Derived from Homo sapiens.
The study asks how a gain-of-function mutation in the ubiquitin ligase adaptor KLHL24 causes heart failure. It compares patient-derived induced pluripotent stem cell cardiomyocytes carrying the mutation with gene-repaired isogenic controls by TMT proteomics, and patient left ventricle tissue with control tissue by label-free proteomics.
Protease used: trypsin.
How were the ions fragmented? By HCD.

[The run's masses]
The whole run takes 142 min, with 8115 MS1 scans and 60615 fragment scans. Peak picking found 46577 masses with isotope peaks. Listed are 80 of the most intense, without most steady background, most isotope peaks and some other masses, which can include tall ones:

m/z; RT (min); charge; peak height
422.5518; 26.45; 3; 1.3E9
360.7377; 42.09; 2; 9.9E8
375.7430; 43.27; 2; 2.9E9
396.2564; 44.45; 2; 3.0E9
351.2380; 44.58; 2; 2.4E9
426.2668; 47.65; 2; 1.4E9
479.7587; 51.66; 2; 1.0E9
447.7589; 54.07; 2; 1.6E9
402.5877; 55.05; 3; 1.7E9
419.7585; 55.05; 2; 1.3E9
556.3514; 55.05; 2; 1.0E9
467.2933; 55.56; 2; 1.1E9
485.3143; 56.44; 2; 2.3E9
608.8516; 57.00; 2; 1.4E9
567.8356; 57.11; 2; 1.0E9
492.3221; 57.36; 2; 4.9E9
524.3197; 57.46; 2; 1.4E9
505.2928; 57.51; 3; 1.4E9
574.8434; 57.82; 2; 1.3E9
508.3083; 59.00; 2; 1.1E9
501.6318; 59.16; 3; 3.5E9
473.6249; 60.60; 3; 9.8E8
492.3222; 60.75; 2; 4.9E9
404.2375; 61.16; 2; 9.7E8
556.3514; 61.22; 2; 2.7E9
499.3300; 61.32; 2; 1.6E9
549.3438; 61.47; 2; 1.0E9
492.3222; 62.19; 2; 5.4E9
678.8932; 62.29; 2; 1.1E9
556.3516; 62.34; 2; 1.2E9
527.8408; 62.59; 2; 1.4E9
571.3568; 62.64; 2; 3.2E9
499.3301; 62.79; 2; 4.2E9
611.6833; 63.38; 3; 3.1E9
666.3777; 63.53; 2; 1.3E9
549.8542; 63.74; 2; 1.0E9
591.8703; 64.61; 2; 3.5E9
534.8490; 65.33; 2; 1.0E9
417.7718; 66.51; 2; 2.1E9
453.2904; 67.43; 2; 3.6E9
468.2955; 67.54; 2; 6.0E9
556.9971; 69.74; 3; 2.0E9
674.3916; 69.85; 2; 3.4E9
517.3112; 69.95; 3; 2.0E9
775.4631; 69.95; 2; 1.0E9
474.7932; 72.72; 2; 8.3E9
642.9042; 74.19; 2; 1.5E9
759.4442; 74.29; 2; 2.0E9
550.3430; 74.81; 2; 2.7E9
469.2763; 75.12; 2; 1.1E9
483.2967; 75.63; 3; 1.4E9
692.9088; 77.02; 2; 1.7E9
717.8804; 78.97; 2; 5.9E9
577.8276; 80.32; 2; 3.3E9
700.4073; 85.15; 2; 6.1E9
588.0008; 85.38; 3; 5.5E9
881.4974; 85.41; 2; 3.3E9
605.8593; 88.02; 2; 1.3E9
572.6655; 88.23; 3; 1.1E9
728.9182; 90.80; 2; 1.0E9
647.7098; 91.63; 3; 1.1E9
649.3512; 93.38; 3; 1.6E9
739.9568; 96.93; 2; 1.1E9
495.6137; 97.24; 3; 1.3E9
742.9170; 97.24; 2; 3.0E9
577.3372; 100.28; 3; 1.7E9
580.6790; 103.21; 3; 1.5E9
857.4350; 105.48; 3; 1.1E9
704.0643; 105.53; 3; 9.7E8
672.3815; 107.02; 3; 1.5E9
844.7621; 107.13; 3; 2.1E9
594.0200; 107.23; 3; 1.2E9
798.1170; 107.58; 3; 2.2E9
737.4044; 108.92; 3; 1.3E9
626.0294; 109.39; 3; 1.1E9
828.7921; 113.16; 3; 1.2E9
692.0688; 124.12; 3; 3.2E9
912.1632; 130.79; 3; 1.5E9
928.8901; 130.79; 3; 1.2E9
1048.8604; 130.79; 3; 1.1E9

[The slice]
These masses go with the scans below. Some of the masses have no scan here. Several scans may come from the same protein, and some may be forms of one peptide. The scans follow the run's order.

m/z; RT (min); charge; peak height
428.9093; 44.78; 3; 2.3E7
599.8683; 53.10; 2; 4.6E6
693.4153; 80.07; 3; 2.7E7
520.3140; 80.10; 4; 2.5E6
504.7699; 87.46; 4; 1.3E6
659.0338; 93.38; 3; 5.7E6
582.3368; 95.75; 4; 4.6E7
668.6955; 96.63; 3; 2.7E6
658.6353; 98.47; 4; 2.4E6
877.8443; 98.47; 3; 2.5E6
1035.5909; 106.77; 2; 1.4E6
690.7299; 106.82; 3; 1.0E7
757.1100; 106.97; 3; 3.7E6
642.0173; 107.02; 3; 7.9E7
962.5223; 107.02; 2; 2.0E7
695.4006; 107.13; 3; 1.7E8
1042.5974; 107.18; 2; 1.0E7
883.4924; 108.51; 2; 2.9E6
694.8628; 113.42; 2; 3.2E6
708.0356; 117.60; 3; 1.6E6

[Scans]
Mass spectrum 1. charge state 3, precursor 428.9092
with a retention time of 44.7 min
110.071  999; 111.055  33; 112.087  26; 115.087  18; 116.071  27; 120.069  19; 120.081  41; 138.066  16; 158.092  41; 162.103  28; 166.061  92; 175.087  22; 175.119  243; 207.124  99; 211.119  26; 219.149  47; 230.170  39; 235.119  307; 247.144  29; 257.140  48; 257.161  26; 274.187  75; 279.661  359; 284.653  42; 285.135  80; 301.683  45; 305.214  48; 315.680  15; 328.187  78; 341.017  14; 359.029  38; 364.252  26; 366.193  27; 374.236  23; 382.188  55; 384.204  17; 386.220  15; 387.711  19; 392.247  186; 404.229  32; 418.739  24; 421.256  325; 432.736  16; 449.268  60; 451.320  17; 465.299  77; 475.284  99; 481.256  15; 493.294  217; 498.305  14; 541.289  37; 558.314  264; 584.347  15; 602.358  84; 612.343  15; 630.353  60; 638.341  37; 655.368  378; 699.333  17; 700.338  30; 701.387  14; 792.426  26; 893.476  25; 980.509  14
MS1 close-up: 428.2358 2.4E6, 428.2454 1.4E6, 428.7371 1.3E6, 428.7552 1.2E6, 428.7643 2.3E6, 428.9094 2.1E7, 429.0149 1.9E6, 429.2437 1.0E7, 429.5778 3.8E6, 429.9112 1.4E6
Matched peaks:
* 175.119 = y1 +R
* 274.187 = y2 +V
* 421.256 = y3 +F
* 558.314 = y4 +H
* 279.661 = y4^2
* 655.368 = y5 +P
* 328.187 = y5^2
* 792.426 = y6 +H
* 893.476 = y7 +T
* 392.247 = b1 +[+304.2071]-S
* 493.294 = b2 +T
* 630.353 = b3 +H
* 315.680 = b3^2
* 432.736 = b5^2 +PH
* 158.092 = y1-NH3
* 257.161 = y2-NH3
* 404.229 = y3-NH3
* 541.289 = y4-NH3
* 638.341 = y5-NH3
* 475.284 = b2-H2O
* 612.343 = b3-H2O
* 364.252 = a1
* 465.299 = a2
* 602.358 = a3
* 207.124 = HP-CO internal
* 219.149 = FV-CO internal
* 235.119 = HP internal
* 247.144 = FV internal
* 257.140 = HF-CO internal
* 285.135 = HF internal
* 382.188 = PHF internal
* 384.204 = HFV internal
* 481.256 = PHFV internal
* 110.071 = imm. H
* 112.087 = imm. R-NH3
* 120.081 = imm. F
* 305.214 = whole tag
ID: [+304.2071]-STHPHFVR, 0.99

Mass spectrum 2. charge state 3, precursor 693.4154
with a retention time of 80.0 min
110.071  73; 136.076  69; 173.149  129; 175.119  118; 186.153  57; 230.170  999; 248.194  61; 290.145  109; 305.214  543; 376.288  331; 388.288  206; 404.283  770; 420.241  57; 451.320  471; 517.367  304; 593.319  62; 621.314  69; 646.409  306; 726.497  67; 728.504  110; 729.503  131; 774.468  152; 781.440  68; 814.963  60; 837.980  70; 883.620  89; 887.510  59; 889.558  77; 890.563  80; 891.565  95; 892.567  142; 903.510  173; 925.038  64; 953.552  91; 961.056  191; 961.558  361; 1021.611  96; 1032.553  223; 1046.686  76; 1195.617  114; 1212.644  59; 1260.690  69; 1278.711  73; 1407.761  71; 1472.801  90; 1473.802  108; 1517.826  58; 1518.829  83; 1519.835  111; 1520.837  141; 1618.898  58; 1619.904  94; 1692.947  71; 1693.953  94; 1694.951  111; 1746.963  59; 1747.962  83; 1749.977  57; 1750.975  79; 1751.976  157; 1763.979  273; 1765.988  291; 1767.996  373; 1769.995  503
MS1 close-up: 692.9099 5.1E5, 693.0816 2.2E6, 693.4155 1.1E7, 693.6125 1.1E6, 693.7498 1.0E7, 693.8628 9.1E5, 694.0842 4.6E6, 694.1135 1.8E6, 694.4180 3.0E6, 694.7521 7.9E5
Matched peaks:
* 451.320 = y1 +K[+304.2071]
* 883.620 = y2 +K[+304.2071]
* 1046.686 = y3 +Y
* 781.440 = y7^2
* 837.980 = y8^2 +L
* 404.283 = b1 +[+304.2071]-V
* 517.367 = b2 +L
* 646.409 = b3 +E
* 774.468 = b4 +Q
* 903.510 = b5 +E
* 1032.553 = b6 +E
* 1195.617 = b7 +Y
* 376.288 = a1
* 136.076 = imm. Y
* 305.214 = whole tag
ID: [+304.2071]-VLEQEEYK[+304.2071]K[+304.2071], 0.99

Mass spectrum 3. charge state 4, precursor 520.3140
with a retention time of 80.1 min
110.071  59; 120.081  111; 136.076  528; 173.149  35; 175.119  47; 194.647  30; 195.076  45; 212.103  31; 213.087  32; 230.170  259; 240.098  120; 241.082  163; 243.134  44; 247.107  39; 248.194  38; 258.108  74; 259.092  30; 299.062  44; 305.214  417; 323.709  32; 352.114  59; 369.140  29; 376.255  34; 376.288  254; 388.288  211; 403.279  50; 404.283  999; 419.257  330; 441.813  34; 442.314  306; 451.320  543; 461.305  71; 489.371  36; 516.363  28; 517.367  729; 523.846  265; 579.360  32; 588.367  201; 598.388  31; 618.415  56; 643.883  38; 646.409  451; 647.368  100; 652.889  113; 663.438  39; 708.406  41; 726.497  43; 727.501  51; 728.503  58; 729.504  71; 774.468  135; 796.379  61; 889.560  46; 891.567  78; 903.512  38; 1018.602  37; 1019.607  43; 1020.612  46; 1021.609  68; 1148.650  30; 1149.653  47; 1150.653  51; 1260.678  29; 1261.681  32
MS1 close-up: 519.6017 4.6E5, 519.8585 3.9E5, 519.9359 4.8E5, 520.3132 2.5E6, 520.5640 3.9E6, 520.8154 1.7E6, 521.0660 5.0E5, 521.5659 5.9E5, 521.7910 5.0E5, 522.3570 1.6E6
The same neutral mass as scan 2, at another charge and at about the same time. Recurring here: scan 2's b1, b2, b3, b4, b5 and y1.
Matched peaks:
* 451.320 = y1 +K[+304.2071]
* 442.314 = y2^2 +K[+304.2071]
* 523.846 = y3^2 +Y
* 588.367 = y4^2 +E
* 652.889 = y5^2 +E
* 404.283 = b1 +[+304.2071]-V
* 517.367 = b2 +L
* 646.409 = b3 +E
* 774.468 = b4 +Q
* 903.512 = b5 +E
* 579.360 = y4-H2O^2
* 643.883 = y5-H2O^2
* 708.406 = y6-NH3^2
* 376.288 = a1
* 489.371 = a2
* 618.415 = a3
* 240.098 = EQ-H2O internal
* 241.082 = EE-H2O internal
* 243.134 = LE internal
* 258.108 = EQ internal
* 259.092 = EE internal
* 136.076 = imm. Y
* 305.214 = whole tag
ID: [+304.2071]-VLEQEEYK[+304.2071]K[+304.2071], 0.99

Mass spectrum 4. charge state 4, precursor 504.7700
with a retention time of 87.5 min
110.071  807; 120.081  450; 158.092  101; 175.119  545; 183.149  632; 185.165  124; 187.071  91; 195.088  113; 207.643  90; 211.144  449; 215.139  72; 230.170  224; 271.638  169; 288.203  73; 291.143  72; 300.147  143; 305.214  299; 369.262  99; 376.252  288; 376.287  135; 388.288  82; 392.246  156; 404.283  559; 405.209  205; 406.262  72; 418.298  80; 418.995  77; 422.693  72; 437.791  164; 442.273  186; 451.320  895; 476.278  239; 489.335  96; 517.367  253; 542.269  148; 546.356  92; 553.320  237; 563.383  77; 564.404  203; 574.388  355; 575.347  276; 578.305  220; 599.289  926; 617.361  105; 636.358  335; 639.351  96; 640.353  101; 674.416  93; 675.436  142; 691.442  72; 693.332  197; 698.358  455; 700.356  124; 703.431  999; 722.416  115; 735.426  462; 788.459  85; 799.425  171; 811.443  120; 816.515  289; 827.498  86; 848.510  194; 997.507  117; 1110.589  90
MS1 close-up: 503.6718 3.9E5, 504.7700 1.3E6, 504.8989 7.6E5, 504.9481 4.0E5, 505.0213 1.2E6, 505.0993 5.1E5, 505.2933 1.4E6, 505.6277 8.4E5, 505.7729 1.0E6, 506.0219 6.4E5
Matched peaks:
* 175.119 = y1 +R
* 288.203 = y2 +L
* 553.320 = y4 +HQ
* 700.356 = y5 +M[+15.9949]
* 799.425 = y6 +V
* 392.246 = b1 +[+304.2071]-S
* 158.092 = y1-NH3
* 636.358 = y5-CH4SO
* 735.426 = y6-CH4SO
* 848.510 = y7-CH4SO
* 110.071 = imm. H
* 305.214 = whole tag
ID: [+304.2071]-SPGVMDNPLVM[+15.9949]HQLR as its M+2 isotope, 0.80

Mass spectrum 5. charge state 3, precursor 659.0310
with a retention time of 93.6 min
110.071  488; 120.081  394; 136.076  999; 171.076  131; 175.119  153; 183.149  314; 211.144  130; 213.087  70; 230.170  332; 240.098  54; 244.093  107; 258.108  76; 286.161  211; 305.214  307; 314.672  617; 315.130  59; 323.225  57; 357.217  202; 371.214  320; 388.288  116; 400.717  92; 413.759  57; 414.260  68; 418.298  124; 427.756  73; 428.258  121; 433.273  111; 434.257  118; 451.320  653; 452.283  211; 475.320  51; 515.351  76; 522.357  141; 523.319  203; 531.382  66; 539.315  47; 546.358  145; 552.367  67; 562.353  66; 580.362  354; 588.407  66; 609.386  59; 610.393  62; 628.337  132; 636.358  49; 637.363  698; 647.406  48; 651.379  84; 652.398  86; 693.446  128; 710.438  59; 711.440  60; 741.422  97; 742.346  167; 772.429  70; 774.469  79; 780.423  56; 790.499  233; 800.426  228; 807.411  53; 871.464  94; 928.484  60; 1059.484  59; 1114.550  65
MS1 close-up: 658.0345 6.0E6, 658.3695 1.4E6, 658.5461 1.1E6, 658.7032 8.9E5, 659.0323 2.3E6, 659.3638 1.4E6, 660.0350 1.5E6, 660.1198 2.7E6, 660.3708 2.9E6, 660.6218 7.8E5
Matched peaks:
* 451.320 = y1 +K[+304.2071]
* 580.362 = y2 +E
* 693.446 = y3 +I
* 790.499 = y4 +P
* 452.283 = b1 +[+304.2071]-F
* 523.319 = b2 +A
* 637.363 = b3 +N
* 800.426 = b4 +Y
* 871.464 = b5 +A
* 928.484 = b6 +G
* 1114.550 = b8 +AD
* 562.353 = y2-H2O
* 772.429 = a4
* 183.149 = PI-CO internal
* 211.144 = PI internal
* 244.093 = GAD internal
* 258.108 = ADA internal
* 315.130 = AGAD internal
* 120.081 = imm. F
* 136.076 = imm. Y
* 305.214 = whole tag
ID: [+304.2071]-FANYAGADAPIEK[+304.2071], 0.99

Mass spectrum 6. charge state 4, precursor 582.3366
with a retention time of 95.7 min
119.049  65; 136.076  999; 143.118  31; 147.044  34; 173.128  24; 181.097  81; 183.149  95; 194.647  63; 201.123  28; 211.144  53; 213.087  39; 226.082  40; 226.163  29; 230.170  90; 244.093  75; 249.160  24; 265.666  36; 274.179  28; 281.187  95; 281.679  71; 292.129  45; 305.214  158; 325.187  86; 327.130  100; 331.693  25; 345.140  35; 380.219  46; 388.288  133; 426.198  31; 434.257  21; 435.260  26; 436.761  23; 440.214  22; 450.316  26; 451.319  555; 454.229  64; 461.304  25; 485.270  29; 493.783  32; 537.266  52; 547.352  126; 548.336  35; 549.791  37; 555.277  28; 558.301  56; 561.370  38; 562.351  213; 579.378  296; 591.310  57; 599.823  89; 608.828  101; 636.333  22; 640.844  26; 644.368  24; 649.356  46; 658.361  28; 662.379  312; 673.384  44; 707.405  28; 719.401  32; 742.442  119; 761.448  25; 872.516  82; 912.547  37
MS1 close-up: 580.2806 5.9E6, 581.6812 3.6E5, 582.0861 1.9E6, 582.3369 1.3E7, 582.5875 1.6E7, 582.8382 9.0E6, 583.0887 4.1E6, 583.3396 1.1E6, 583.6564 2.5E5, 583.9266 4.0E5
Matched peaks:
* 451.319 = y1 +K[+304.2071]
* 226.163 = y1^2
* 579.378 = y2 +Q
* 742.442 = y3 +Y
* 912.547 = y5 +GL
* 547.352 = b2 +NK[+304.2071]
* 274.179 = b2^2
* 662.379 = b3 +D
* 331.693 = b3^2
* 380.219 = b4^2 +P
* 872.516 = b5 +L
* 436.761 = b5^2
* 493.783 = b6^2 +N
* 558.301 = b7^2 +E
* 608.828 = b8^2 +T
* 658.361 = b9^2 +V
* 561.370 = y2-H2O
* 562.351 = y2-NH3
* 281.679 = y2-NH3^2
* 719.401 = y10-NH3^2
* 265.666 = b2-NH3^2
* 644.368 = b3-H2O
* 485.270 = b6-NH3^2
* 549.791 = b7-NH3^2
* 599.823 = b8-H2O^2
* 649.356 = b9-H2O^2
* 173.128 = TV-CO internal
* 183.149 = PL-CO internal
* 201.123 = TV internal
* 211.144 = PL internal
* 213.087 = DP internal
* 226.082 = NE-H2O internal
* 244.093 = NE internal
* 292.129 = YQ internal
* 325.187 = PLN internal
* 327.130 = NET-H2O internal
* 345.140 = NET internal
* 440.214 = DPLN internal
* 454.229 = PLNE internal
* 548.336 = K[+304.2071]D internal
* 555.277 = PLNET internal
* 136.076 = imm. Y
* 305.214 = whole tag
ID: NK[+304.2071]DPLNETVVGLYQK[+304.2071], 0.99

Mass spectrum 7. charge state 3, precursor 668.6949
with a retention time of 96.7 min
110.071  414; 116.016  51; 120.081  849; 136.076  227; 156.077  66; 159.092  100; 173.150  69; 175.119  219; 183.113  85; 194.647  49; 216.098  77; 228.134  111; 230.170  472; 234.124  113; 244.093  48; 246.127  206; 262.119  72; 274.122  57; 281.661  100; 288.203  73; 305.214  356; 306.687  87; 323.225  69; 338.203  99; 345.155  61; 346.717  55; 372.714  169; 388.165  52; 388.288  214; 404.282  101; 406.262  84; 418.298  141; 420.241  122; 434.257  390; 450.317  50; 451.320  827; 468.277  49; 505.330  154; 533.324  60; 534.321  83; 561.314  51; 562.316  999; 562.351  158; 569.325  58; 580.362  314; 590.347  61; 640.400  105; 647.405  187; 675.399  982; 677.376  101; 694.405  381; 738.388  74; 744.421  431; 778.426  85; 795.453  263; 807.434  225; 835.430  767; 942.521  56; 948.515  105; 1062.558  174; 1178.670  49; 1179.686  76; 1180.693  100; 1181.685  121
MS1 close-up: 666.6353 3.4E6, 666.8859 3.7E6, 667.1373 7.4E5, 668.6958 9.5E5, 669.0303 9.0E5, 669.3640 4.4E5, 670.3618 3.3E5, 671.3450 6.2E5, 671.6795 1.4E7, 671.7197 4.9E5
Matched peaks:
* 451.320 = y1 +K[+304.2071]
* 580.362 = y2 +E
* 694.405 = y3 +N
* 795.453 = y4 +T
* 942.521 = y5 +F
* 434.257 = b1 +[+304.2071]-E
* 562.316 = b2 +Q
* 675.399 = b3 +L
* 835.430 = b4 +C[+57.0215]
* 948.515 = b5 +I
* 1062.558 = b6 +N
* 562.351 = y2-H2O
* 677.376 = y3-NH3
* 778.426 = y4-NH3
* 406.262 = a1
* 534.321 = a2
* 647.405 = a3
* 807.434 = a4
* 216.098 = TN internal
* 228.134 = IN internal
* 234.124 = NF-CO internal
* 244.093 = NE internal
* 246.127 = LC[+57.0215]-CO internal
* 262.119 = NF internal
* 274.122 = LC[+57.0215] internal
* 388.165 = C[+57.0215]IN internal
* 120.081 = imm. F
* 305.214 = whole tag
ID: [+304.2071]-EQLC[+57.0215]INFTNEK[+304.2071], 0.99

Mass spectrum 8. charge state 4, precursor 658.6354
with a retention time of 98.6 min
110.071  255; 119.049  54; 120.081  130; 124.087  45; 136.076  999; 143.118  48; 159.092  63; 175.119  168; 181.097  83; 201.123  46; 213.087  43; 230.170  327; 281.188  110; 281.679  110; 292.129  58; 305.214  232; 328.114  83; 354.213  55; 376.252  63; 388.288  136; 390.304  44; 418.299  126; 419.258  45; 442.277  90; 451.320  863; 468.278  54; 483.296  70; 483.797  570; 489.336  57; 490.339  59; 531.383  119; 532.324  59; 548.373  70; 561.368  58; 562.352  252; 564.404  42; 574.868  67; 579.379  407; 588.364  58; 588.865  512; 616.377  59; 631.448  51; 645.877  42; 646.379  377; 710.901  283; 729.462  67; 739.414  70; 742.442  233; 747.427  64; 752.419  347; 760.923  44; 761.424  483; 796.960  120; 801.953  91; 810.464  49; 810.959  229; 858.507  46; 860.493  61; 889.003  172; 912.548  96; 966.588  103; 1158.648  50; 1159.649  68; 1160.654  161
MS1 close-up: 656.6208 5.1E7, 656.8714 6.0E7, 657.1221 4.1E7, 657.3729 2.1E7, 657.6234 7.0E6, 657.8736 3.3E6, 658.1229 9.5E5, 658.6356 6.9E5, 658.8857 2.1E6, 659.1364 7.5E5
Against scan 6, this peptide measures about 305.20 Da heavier. Shared peaks include that scan's y1, y2, y3 and y5. Shifted by that mass, divided by the ion's charge: that scan's b6^2 to 646.379, b7^2 to 710.901, b8^2 to 761.424, b9^2 to 810.959.
Matched peaks:
* 451.320 = y1 +K[+304.2071]
* 579.379 = y2 +Q
* 742.442 = y3 +Y
* 912.548 = y5 +GL
* 419.258 = b1 +[+304.2071]-N
* 966.588 = b3 +K[+304.2071]D
* 483.797 = b3^2
* 532.324 = b4^2 +P
* 588.865 = b5^2 +L
* 646.379 = b6^2 +N[+0.9840]
* 710.901 = b7^2 +E
* 761.424 = b8^2 +T
* 810.959 = b9^2 +V
* 860.493 = b10^2 +V
* 889.003 = b11^2 +G
* 561.368 = y2-H2O
* 562.352 = y2-NH3
* 281.679 = y2-NH3^2
* 752.419 = b8-H2O^2
* 801.953 = b9-H2O^2
* 201.123 = TV internal
* 213.087 = DP internal
* 292.129 = YQ internal
* 136.076 = imm. Y
* 305.214 = whole tag
ID: [+304.2071]-NK[+304.2071]DPLN[+0.9840]ETVVGLYQK[+304.2071], 0.98

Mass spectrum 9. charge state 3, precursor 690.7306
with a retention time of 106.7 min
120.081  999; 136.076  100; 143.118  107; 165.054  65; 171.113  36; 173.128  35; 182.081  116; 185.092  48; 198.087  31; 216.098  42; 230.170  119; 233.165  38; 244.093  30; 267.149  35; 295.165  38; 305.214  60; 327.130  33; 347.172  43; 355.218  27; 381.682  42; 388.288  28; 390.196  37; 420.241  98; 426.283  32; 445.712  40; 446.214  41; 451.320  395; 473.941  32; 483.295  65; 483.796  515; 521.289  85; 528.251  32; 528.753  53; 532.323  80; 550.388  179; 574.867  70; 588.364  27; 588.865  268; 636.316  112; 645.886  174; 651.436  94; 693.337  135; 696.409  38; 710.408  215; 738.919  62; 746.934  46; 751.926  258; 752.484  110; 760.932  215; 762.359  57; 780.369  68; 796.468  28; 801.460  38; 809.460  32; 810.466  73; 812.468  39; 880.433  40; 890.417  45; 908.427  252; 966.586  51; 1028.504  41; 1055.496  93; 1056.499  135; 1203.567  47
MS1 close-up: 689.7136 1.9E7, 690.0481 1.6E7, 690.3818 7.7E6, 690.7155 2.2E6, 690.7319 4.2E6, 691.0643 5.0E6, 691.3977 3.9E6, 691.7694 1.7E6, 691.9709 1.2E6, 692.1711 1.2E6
Against scan 8, the neutral mass is about 561.34 Da lighter. The peaks in common include scan 8's b3, b3^2, b4^2 and b5^2.
Matched peaks:
* 182.081 = y1 +Y
* 295.165 = y2 +L
* 426.283 = b2^2 +[+304.2071]-NK[+304.2071]
* 966.586 = b3 +D
* 483.796 = b3^2
* 532.323 = b4^2 +P
* 588.865 = b5^2 +L
* 645.886 = b6^2 +N
* 710.408 = b7^2 +E
* 760.932 = b8^2 +T
* 810.466 = b9^2 +V
* 751.926 = b8-H2O^2
* 801.460 = b9-H2O^2
* 136.076 = imm. Y
* 305.214 = whole tag
ID: [+304.2071]-NK[+304.2071]DPLNETVVGLY, 0.99

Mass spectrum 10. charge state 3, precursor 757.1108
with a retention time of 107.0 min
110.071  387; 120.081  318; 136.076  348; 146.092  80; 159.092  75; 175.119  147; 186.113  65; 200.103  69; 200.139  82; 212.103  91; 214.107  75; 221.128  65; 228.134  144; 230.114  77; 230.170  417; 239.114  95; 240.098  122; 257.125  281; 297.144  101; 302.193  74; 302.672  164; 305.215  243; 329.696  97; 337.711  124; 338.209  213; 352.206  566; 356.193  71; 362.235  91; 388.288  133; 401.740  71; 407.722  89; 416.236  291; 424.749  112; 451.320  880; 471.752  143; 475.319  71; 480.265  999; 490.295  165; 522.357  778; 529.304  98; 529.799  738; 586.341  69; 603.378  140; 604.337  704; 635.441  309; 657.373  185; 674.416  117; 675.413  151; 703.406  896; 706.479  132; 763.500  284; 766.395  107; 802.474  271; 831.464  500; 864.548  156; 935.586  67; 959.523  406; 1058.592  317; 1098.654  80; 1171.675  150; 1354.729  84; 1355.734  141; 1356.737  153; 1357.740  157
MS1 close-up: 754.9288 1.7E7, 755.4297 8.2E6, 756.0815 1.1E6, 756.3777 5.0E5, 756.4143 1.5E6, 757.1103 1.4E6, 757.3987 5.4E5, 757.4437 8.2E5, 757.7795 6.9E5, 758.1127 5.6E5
Matched peaks:
* 451.320 = y1 +K[+304.2071]
* 522.357 = y2 +A
* 635.441 = y3 +L
* 706.479 = y4 +A
* 763.500 = y5 +G
* 864.548 = y6 +T
* 935.586 = y7 +A
* 1098.654 = y8 +Y
* 362.235 = b1 +[+304.2071]-G
* 490.295 = b2 +Q
* 604.337 = b3 +N
* 703.406 = b4 +V
* 831.464 = b5 +Q
* 959.523 = b6 +Q
* 1058.592 = b7 +V
* 1171.675 = b8 +I
* 675.413 = a4
* 200.139 = VQ-CO internal
* 212.103 = ATG-H2O internal
* 228.134 = VQ internal
* 230.114 = ATG internal
* 257.125 = QQ internal
* 356.193 = VQQ internal
* 136.076 = imm. Y
* 305.215 = whole tag
ID: [+304.2071]-GQNVQQVIYATGALAK[+304.2071], 0.99

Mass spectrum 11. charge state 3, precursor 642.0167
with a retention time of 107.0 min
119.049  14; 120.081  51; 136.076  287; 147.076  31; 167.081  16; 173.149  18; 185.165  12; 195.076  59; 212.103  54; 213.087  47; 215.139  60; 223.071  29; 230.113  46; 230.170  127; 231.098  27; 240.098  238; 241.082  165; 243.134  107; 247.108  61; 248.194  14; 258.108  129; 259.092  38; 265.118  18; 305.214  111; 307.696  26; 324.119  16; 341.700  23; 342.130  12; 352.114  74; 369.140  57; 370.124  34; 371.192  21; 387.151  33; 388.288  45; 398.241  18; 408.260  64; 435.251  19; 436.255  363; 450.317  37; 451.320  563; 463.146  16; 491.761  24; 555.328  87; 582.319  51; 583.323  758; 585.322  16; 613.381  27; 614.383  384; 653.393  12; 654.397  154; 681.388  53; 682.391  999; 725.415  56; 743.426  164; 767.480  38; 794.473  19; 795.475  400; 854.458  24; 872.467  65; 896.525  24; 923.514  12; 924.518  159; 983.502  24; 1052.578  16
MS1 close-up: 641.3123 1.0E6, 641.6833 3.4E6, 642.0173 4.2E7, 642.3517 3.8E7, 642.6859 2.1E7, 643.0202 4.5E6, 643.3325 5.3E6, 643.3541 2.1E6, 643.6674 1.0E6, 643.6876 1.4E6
Matched peaks:
* 451.320 = y1 +K[+304.2071]
* 614.383 = y2 +Y
* 307.696 = y2^2
* 743.426 = y3 +E
* 872.467 = y4 +E
* 436.255 = b1 +[+304.2071]-M
* 583.323 = b2 +F
* 682.391 = b3 +V
* 795.475 = b4 +L
* 924.518 = b5 +E
* 1052.578 = b6 +Q
* 725.415 = y3-H2O
* 854.458 = y4-H2O
* 983.502 = y5-NH3
* 491.761 = y5-H2O^2
* 408.260 = a1
* 555.328 = a2
* 654.397 = a3
* 767.480 = a4
* 896.525 = a5
* 215.139 = LE-CO internal
* 230.113 = EQ-CO internal
* 231.098 = EE-CO internal
* 240.098 = EQ-H2O internal
* 241.082 = EE-H2O internal
* 243.134 = LE internal
* 258.108 = EQ internal
* 259.092 = EE internal
* 369.140 = EQE-H2O internal
* 371.192 = LEQ internal
* 387.151 = EQE internal
* 120.081 = imm. F
* 136.076 = imm. Y
* 305.214 = whole tag
ID: [+304.2071]-MFVLEQEEYK[+304.2071], 0.99

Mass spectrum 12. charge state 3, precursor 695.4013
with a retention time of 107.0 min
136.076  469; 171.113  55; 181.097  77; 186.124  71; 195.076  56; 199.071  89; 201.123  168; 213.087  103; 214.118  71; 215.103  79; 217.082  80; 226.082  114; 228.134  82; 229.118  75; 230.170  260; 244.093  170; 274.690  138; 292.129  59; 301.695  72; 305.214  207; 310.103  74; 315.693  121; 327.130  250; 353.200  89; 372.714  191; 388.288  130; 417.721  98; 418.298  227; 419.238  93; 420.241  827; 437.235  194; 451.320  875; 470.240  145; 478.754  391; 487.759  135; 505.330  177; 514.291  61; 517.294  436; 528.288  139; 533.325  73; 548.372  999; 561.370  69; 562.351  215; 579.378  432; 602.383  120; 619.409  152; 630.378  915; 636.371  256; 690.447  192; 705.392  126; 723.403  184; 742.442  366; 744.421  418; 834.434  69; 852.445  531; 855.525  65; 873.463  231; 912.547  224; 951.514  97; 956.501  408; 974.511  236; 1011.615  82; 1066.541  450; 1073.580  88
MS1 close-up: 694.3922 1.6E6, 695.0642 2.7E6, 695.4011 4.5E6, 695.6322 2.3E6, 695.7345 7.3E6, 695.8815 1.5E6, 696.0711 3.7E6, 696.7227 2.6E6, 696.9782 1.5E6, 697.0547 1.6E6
Compared with scan 6, this peptide measures about 242.14 Da lighter. Recurring here: scan 6's y1, y2, y3 and y5. Moved by the same mass: that scan's b3 to 420.241 (b1 here), b5 to 630.378 (b3 here).
Matched peaks:
* 451.320 = y1 +K[+304.2071]
* 579.378 = y2 +Q
* 742.442 = y3 +Y
* 855.525 = y4 +L
* 912.547 = y5 +G
* 1011.615 = y6 +V
* 420.241 = b1 +[+304.2071]-D
* 517.294 = b2 +P
* 630.378 = b3 +L
* 744.421 = b4 +N
* 873.463 = b5 +E
* 974.511 = b6 +T
* 1073.580 = b7 +V
* 561.370 = y2-H2O
* 562.351 = y2-NH3
* 956.501 = b6-H2O
* 602.383 = a3
* 171.113 = GL internal
* 201.123 = TV internal
* 226.082 = NE-H2O internal
* 228.134 = LN internal
* 244.093 = NE internal
* 292.129 = YQ internal
* 136.076 = imm. Y
* 305.214 = whole tag
ID: [+304.2071]-DPLNETVVGLYQK[+304.2071], 0.99
Probable co-eluting peptide: [+304.2071]-ISMSEVDLNVAAPK[+304.2071]/3 at m/z 694.73, with b2 505.330, y2 548.372, y3 619.409, b3 636.371, y4 690.447, b4 723.403, b5 852.445, b6 951.514, b7 1066.541

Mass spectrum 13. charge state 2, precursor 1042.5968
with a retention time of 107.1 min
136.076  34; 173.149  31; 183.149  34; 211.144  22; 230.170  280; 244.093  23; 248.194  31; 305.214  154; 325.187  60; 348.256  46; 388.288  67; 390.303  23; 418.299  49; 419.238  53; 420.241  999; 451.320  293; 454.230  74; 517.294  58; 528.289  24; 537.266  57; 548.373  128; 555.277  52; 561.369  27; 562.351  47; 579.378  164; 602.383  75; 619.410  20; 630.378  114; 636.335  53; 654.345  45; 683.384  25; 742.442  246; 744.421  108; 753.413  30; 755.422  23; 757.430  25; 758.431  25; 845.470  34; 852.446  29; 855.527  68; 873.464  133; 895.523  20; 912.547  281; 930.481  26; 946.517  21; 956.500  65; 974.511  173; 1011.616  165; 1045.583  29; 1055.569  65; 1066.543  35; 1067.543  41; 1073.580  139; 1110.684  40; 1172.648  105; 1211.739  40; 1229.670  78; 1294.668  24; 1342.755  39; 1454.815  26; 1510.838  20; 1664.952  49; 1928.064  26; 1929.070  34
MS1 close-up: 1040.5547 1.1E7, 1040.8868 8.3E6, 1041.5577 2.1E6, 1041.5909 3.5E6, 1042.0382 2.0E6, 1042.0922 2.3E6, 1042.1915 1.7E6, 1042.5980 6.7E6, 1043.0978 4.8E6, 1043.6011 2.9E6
The same neutral mass as scan 12, in a different charge state and at about the same time. Recurring here: that scan's b6, b7, y1, y2, y3, y4, y5 and y6.
Matched peaks:
* 451.320 = y1 +K[+304.2071]
* 579.378 = y2 +Q
* 742.442 = y3 +Y
* 855.527 = y4 +L
* 912.547 = y5 +G
* 1011.616 = y6 +V
* 1110.684 = y7 +V
* 1211.739 = y8 +T
* 1454.815 = y10 +NE
* 1664.952 = y12 +PL
* 420.241 = b1 +[+304.2071]-D
* 517.294 = b2 +P
* 630.378 = b3 +L
* 744.421 = b4 +N
* 873.464 = b5 +E
* 974.511 = b6 +T
* 1073.580 = b7 +V
* 1172.648 = b8 +V
* 1229.670 = b9 +G
* 1342.755 = b10 +L
* 561.369 = y2-H2O
* 562.351 = y2-NH3
* 895.523 = y5-NH3
* 956.500 = b6-H2O
* 1055.569 = b7-H2O
* 602.383 = a3
* 845.470 = a5
* 946.517 = a6
* 1045.583 = a7
* 183.149 = PL-CO internal
* 211.144 = PL internal
* 244.093 = NE internal
* 325.187 = PLN internal
* 454.230 = PLNE internal
* 555.277 = PLNET internal
* 654.345 = PLNETV internal
* 136.076 = imm. Y
* 305.214 = whole tag
ID: [+304.2071]-DPLNETVVGLYQK[+304.2071], 0.99

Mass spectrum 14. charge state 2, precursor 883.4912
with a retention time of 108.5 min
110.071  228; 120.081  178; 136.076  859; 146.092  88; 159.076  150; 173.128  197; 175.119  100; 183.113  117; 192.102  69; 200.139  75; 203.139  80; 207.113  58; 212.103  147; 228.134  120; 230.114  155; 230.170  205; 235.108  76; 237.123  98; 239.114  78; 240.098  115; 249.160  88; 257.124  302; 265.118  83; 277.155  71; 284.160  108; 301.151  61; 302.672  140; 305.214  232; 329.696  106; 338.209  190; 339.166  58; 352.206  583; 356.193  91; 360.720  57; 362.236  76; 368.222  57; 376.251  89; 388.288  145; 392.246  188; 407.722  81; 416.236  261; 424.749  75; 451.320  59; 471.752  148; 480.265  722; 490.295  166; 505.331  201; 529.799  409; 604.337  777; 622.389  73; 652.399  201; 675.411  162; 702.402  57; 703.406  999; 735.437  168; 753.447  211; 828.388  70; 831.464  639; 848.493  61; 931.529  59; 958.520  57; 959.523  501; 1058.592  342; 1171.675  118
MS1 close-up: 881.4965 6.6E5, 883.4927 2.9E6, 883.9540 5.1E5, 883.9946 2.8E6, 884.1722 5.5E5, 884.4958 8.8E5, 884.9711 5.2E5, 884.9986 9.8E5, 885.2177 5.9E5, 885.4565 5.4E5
Against scan 10, this peptide measures about 503.34 Da lighter. Recurring here: scan 10's b1, b2, b3, b4, b5, b6, b7 and b8. Shifted by that mass: that scan's y4 to 203.139 (y2 here).
Matched peaks:
* 203.139 = y2 +AL
* 362.236 = b1 +[+304.2071]-G
* 490.295 = b2 +Q
* 604.337 = b3 +N
* 703.406 = b4 +V
* 831.464 = b5 +Q
* 959.523 = b6 +Q
* 1058.592 = b7 +V
* 1171.675 = b8 +I
* 675.411 = a4
* 931.529 = a6
* 212.103 = ATG-H2O internal
* 230.114 = ATG internal
* 301.151 = ATGA internal
* 356.193 = VQQ internal
* 136.076 = imm. Y
* 305.214 = whole tag
ID: [+304.2071]-GQNVQQVIYATGAL, 0.99

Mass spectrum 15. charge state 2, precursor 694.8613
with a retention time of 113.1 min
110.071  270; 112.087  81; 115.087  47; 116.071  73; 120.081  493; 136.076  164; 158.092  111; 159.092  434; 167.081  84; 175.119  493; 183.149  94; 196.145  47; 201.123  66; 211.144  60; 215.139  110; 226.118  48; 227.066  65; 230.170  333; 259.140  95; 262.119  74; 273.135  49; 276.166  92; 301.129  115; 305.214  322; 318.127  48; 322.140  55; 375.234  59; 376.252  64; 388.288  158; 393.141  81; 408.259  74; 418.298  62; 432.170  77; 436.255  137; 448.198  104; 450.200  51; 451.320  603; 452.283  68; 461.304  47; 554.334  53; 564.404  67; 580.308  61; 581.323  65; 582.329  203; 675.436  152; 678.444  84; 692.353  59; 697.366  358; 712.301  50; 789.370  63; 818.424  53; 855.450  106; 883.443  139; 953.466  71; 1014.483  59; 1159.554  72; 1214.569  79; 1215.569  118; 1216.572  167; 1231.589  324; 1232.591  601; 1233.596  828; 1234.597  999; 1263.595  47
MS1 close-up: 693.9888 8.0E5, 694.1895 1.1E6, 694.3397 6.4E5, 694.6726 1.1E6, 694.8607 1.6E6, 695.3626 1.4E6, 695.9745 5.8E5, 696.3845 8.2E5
Matched peaks:
* 175.119 = y1 +R
* 276.166 = y2 +T
* 375.234 = y3 +V
* 692.353 = y5 +WM
* 953.466 = y7 +FN
* 436.255 = b1 +[+304.2071]-M
* 697.366 = b3 +FN
* 883.443 = b4 +W
* 1014.483 = b5 +M
* 158.092 = y1-NH3
* 259.140 = y2-NH3
* 789.370 = y6-NH3
* 408.259 = a1
* 855.450 = a4
* 432.170 = NWM internal
* 448.198 = FNW internal
* 112.087 = imm. R-NH3
* 120.081 = imm. F
* 159.092 = imm. W
* 305.214 = whole tag
ID: [+304.2071]-MFNWMVTR, 0.99

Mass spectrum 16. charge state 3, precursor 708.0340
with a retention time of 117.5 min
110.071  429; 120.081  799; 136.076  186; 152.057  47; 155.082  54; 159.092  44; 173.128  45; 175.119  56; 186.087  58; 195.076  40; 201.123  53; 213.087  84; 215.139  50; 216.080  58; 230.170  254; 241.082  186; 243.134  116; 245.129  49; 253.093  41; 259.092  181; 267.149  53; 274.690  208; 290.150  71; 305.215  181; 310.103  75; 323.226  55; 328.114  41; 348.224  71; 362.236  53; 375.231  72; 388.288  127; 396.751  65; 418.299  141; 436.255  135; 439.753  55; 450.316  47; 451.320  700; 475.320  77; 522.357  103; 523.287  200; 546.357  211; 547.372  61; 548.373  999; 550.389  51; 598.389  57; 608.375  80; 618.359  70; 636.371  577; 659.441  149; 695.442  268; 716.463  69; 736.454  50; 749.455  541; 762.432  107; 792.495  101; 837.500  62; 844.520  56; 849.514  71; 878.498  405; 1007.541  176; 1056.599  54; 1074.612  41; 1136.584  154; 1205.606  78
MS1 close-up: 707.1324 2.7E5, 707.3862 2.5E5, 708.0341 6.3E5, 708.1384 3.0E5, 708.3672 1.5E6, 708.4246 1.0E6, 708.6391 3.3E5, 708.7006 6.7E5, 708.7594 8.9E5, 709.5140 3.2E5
Matched peaks:
* 451.320 = y1 +K[+304.2071]
* 548.373 = y2 +P
* 274.690 = y2^2
* 695.442 = y3 +F
* 348.224 = y3^2
* 436.255 = b1 +[+304.2071]-M
* 523.287 = b2 +S
* 636.371 = b3 +I
* 749.455 = b4 +L
* 878.498 = b5 +E
* 1007.541 = b6 +E
* 1136.584 = b7 +E
* 618.359 = b3-H2O
* 608.375 = a3
* 173.128 = SI-CO internal
* 201.123 = SI internal
* 215.139 = LE-CO internal
* 241.082 = EE-H2O internal
* 243.134 = LE internal
* 245.129 = FP internal
* 259.092 = EE internal
* 120.081 = imm. F
* 305.215 = whole tag
ID: [+304.2071]-MSILEEEC[+57.0215]MFPK[+304.2071], 0.99

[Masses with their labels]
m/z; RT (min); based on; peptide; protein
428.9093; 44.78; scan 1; [+304.2071]-STHPHFVR; MYH7 (or a close relative)
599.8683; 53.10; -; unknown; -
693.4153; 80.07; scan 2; [+304.2071]-VLEQEEYK[+304.2071]K[+304.2071]; MYH7 (or a close relative)
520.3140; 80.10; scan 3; [+304.2071]-VLEQEEYK[+304.2071]K[+304.2071]; MYH7 (or a close relative)
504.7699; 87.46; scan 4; [+304.2071]-SPGVMDNPLVM[+15.9949]HQLR as its M+2 isotope (uncertain); MYH7, if the peptide is right
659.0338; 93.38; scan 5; [+304.2071]-FANYAGADAPIEK[+304.2071]; MYH7
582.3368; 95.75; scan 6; NK[+304.2071]DPLNETVVGLYQK[+304.2071]; MYH7 (or a close relative)
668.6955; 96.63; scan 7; [+304.2071]-EQLC[+57.0215]INFTNEK[+304.2071]; MYH7 (or a close relative)
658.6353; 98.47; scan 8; [+304.2071]-NK[+304.2071]DPLN[+0.9840]ETVVGLYQK[+304.2071]; MYH7 (or a close relative)
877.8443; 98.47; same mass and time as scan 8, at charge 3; [+304.2071]-NK[+304.2071]DPLN[+0.9840]ETVVGLYQK[+304.2071]; MYH7 (or a close relative)
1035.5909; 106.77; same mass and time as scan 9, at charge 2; [+304.2071]-NK[+304.2071]DPLNETVVGLY; MYH7 (or a close relative)
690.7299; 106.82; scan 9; [+304.2071]-NK[+304.2071]DPLNETVVGLY; MYH7 (or a close relative)
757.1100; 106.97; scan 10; [+304.2071]-GQNVQQVIYATGALAK[+304.2071]; MYH7
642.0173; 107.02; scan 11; [+304.2071]-MFVLEQEEYK[+304.2071]; MYH7 (or a close relative)
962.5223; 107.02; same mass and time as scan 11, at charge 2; [+304.2071]-MFVLEQEEYK[+304.2071]; MYH7 (or a close relative)
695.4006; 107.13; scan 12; [+304.2071]-DPLNETVVGLYQK[+304.2071]; MYH7 (or a close relative)
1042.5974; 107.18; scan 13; [+304.2071]-DPLNETVVGLYQK[+304.2071]; MYH7 (or a close relative)
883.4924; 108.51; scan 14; [+304.2071]-GQNVQQVIYATGAL; MYH7
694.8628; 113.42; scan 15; [+304.2071]-MFNWMVTR; MYH7 (or a close relative)
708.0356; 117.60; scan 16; [+304.2071]-MSILEEEC[+57.0215]MFPK[+304.2071]; MYH7 (or a close relative)

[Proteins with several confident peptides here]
- Scans 1, 2, 3, 5, 6, 7, 8, 9, 10, 11, 12, 13, 14, 15 and 16: 12 peptides of Myosin-7 (MYH7, P12883). These scans cover residues 414-429, 435-442, 474-484, 493-503, 531-542, 597-611, 621-633 and 664-671 of its 1935 residues. 9 of the peptides could also come from a close relative. Scan 4 may belong here too.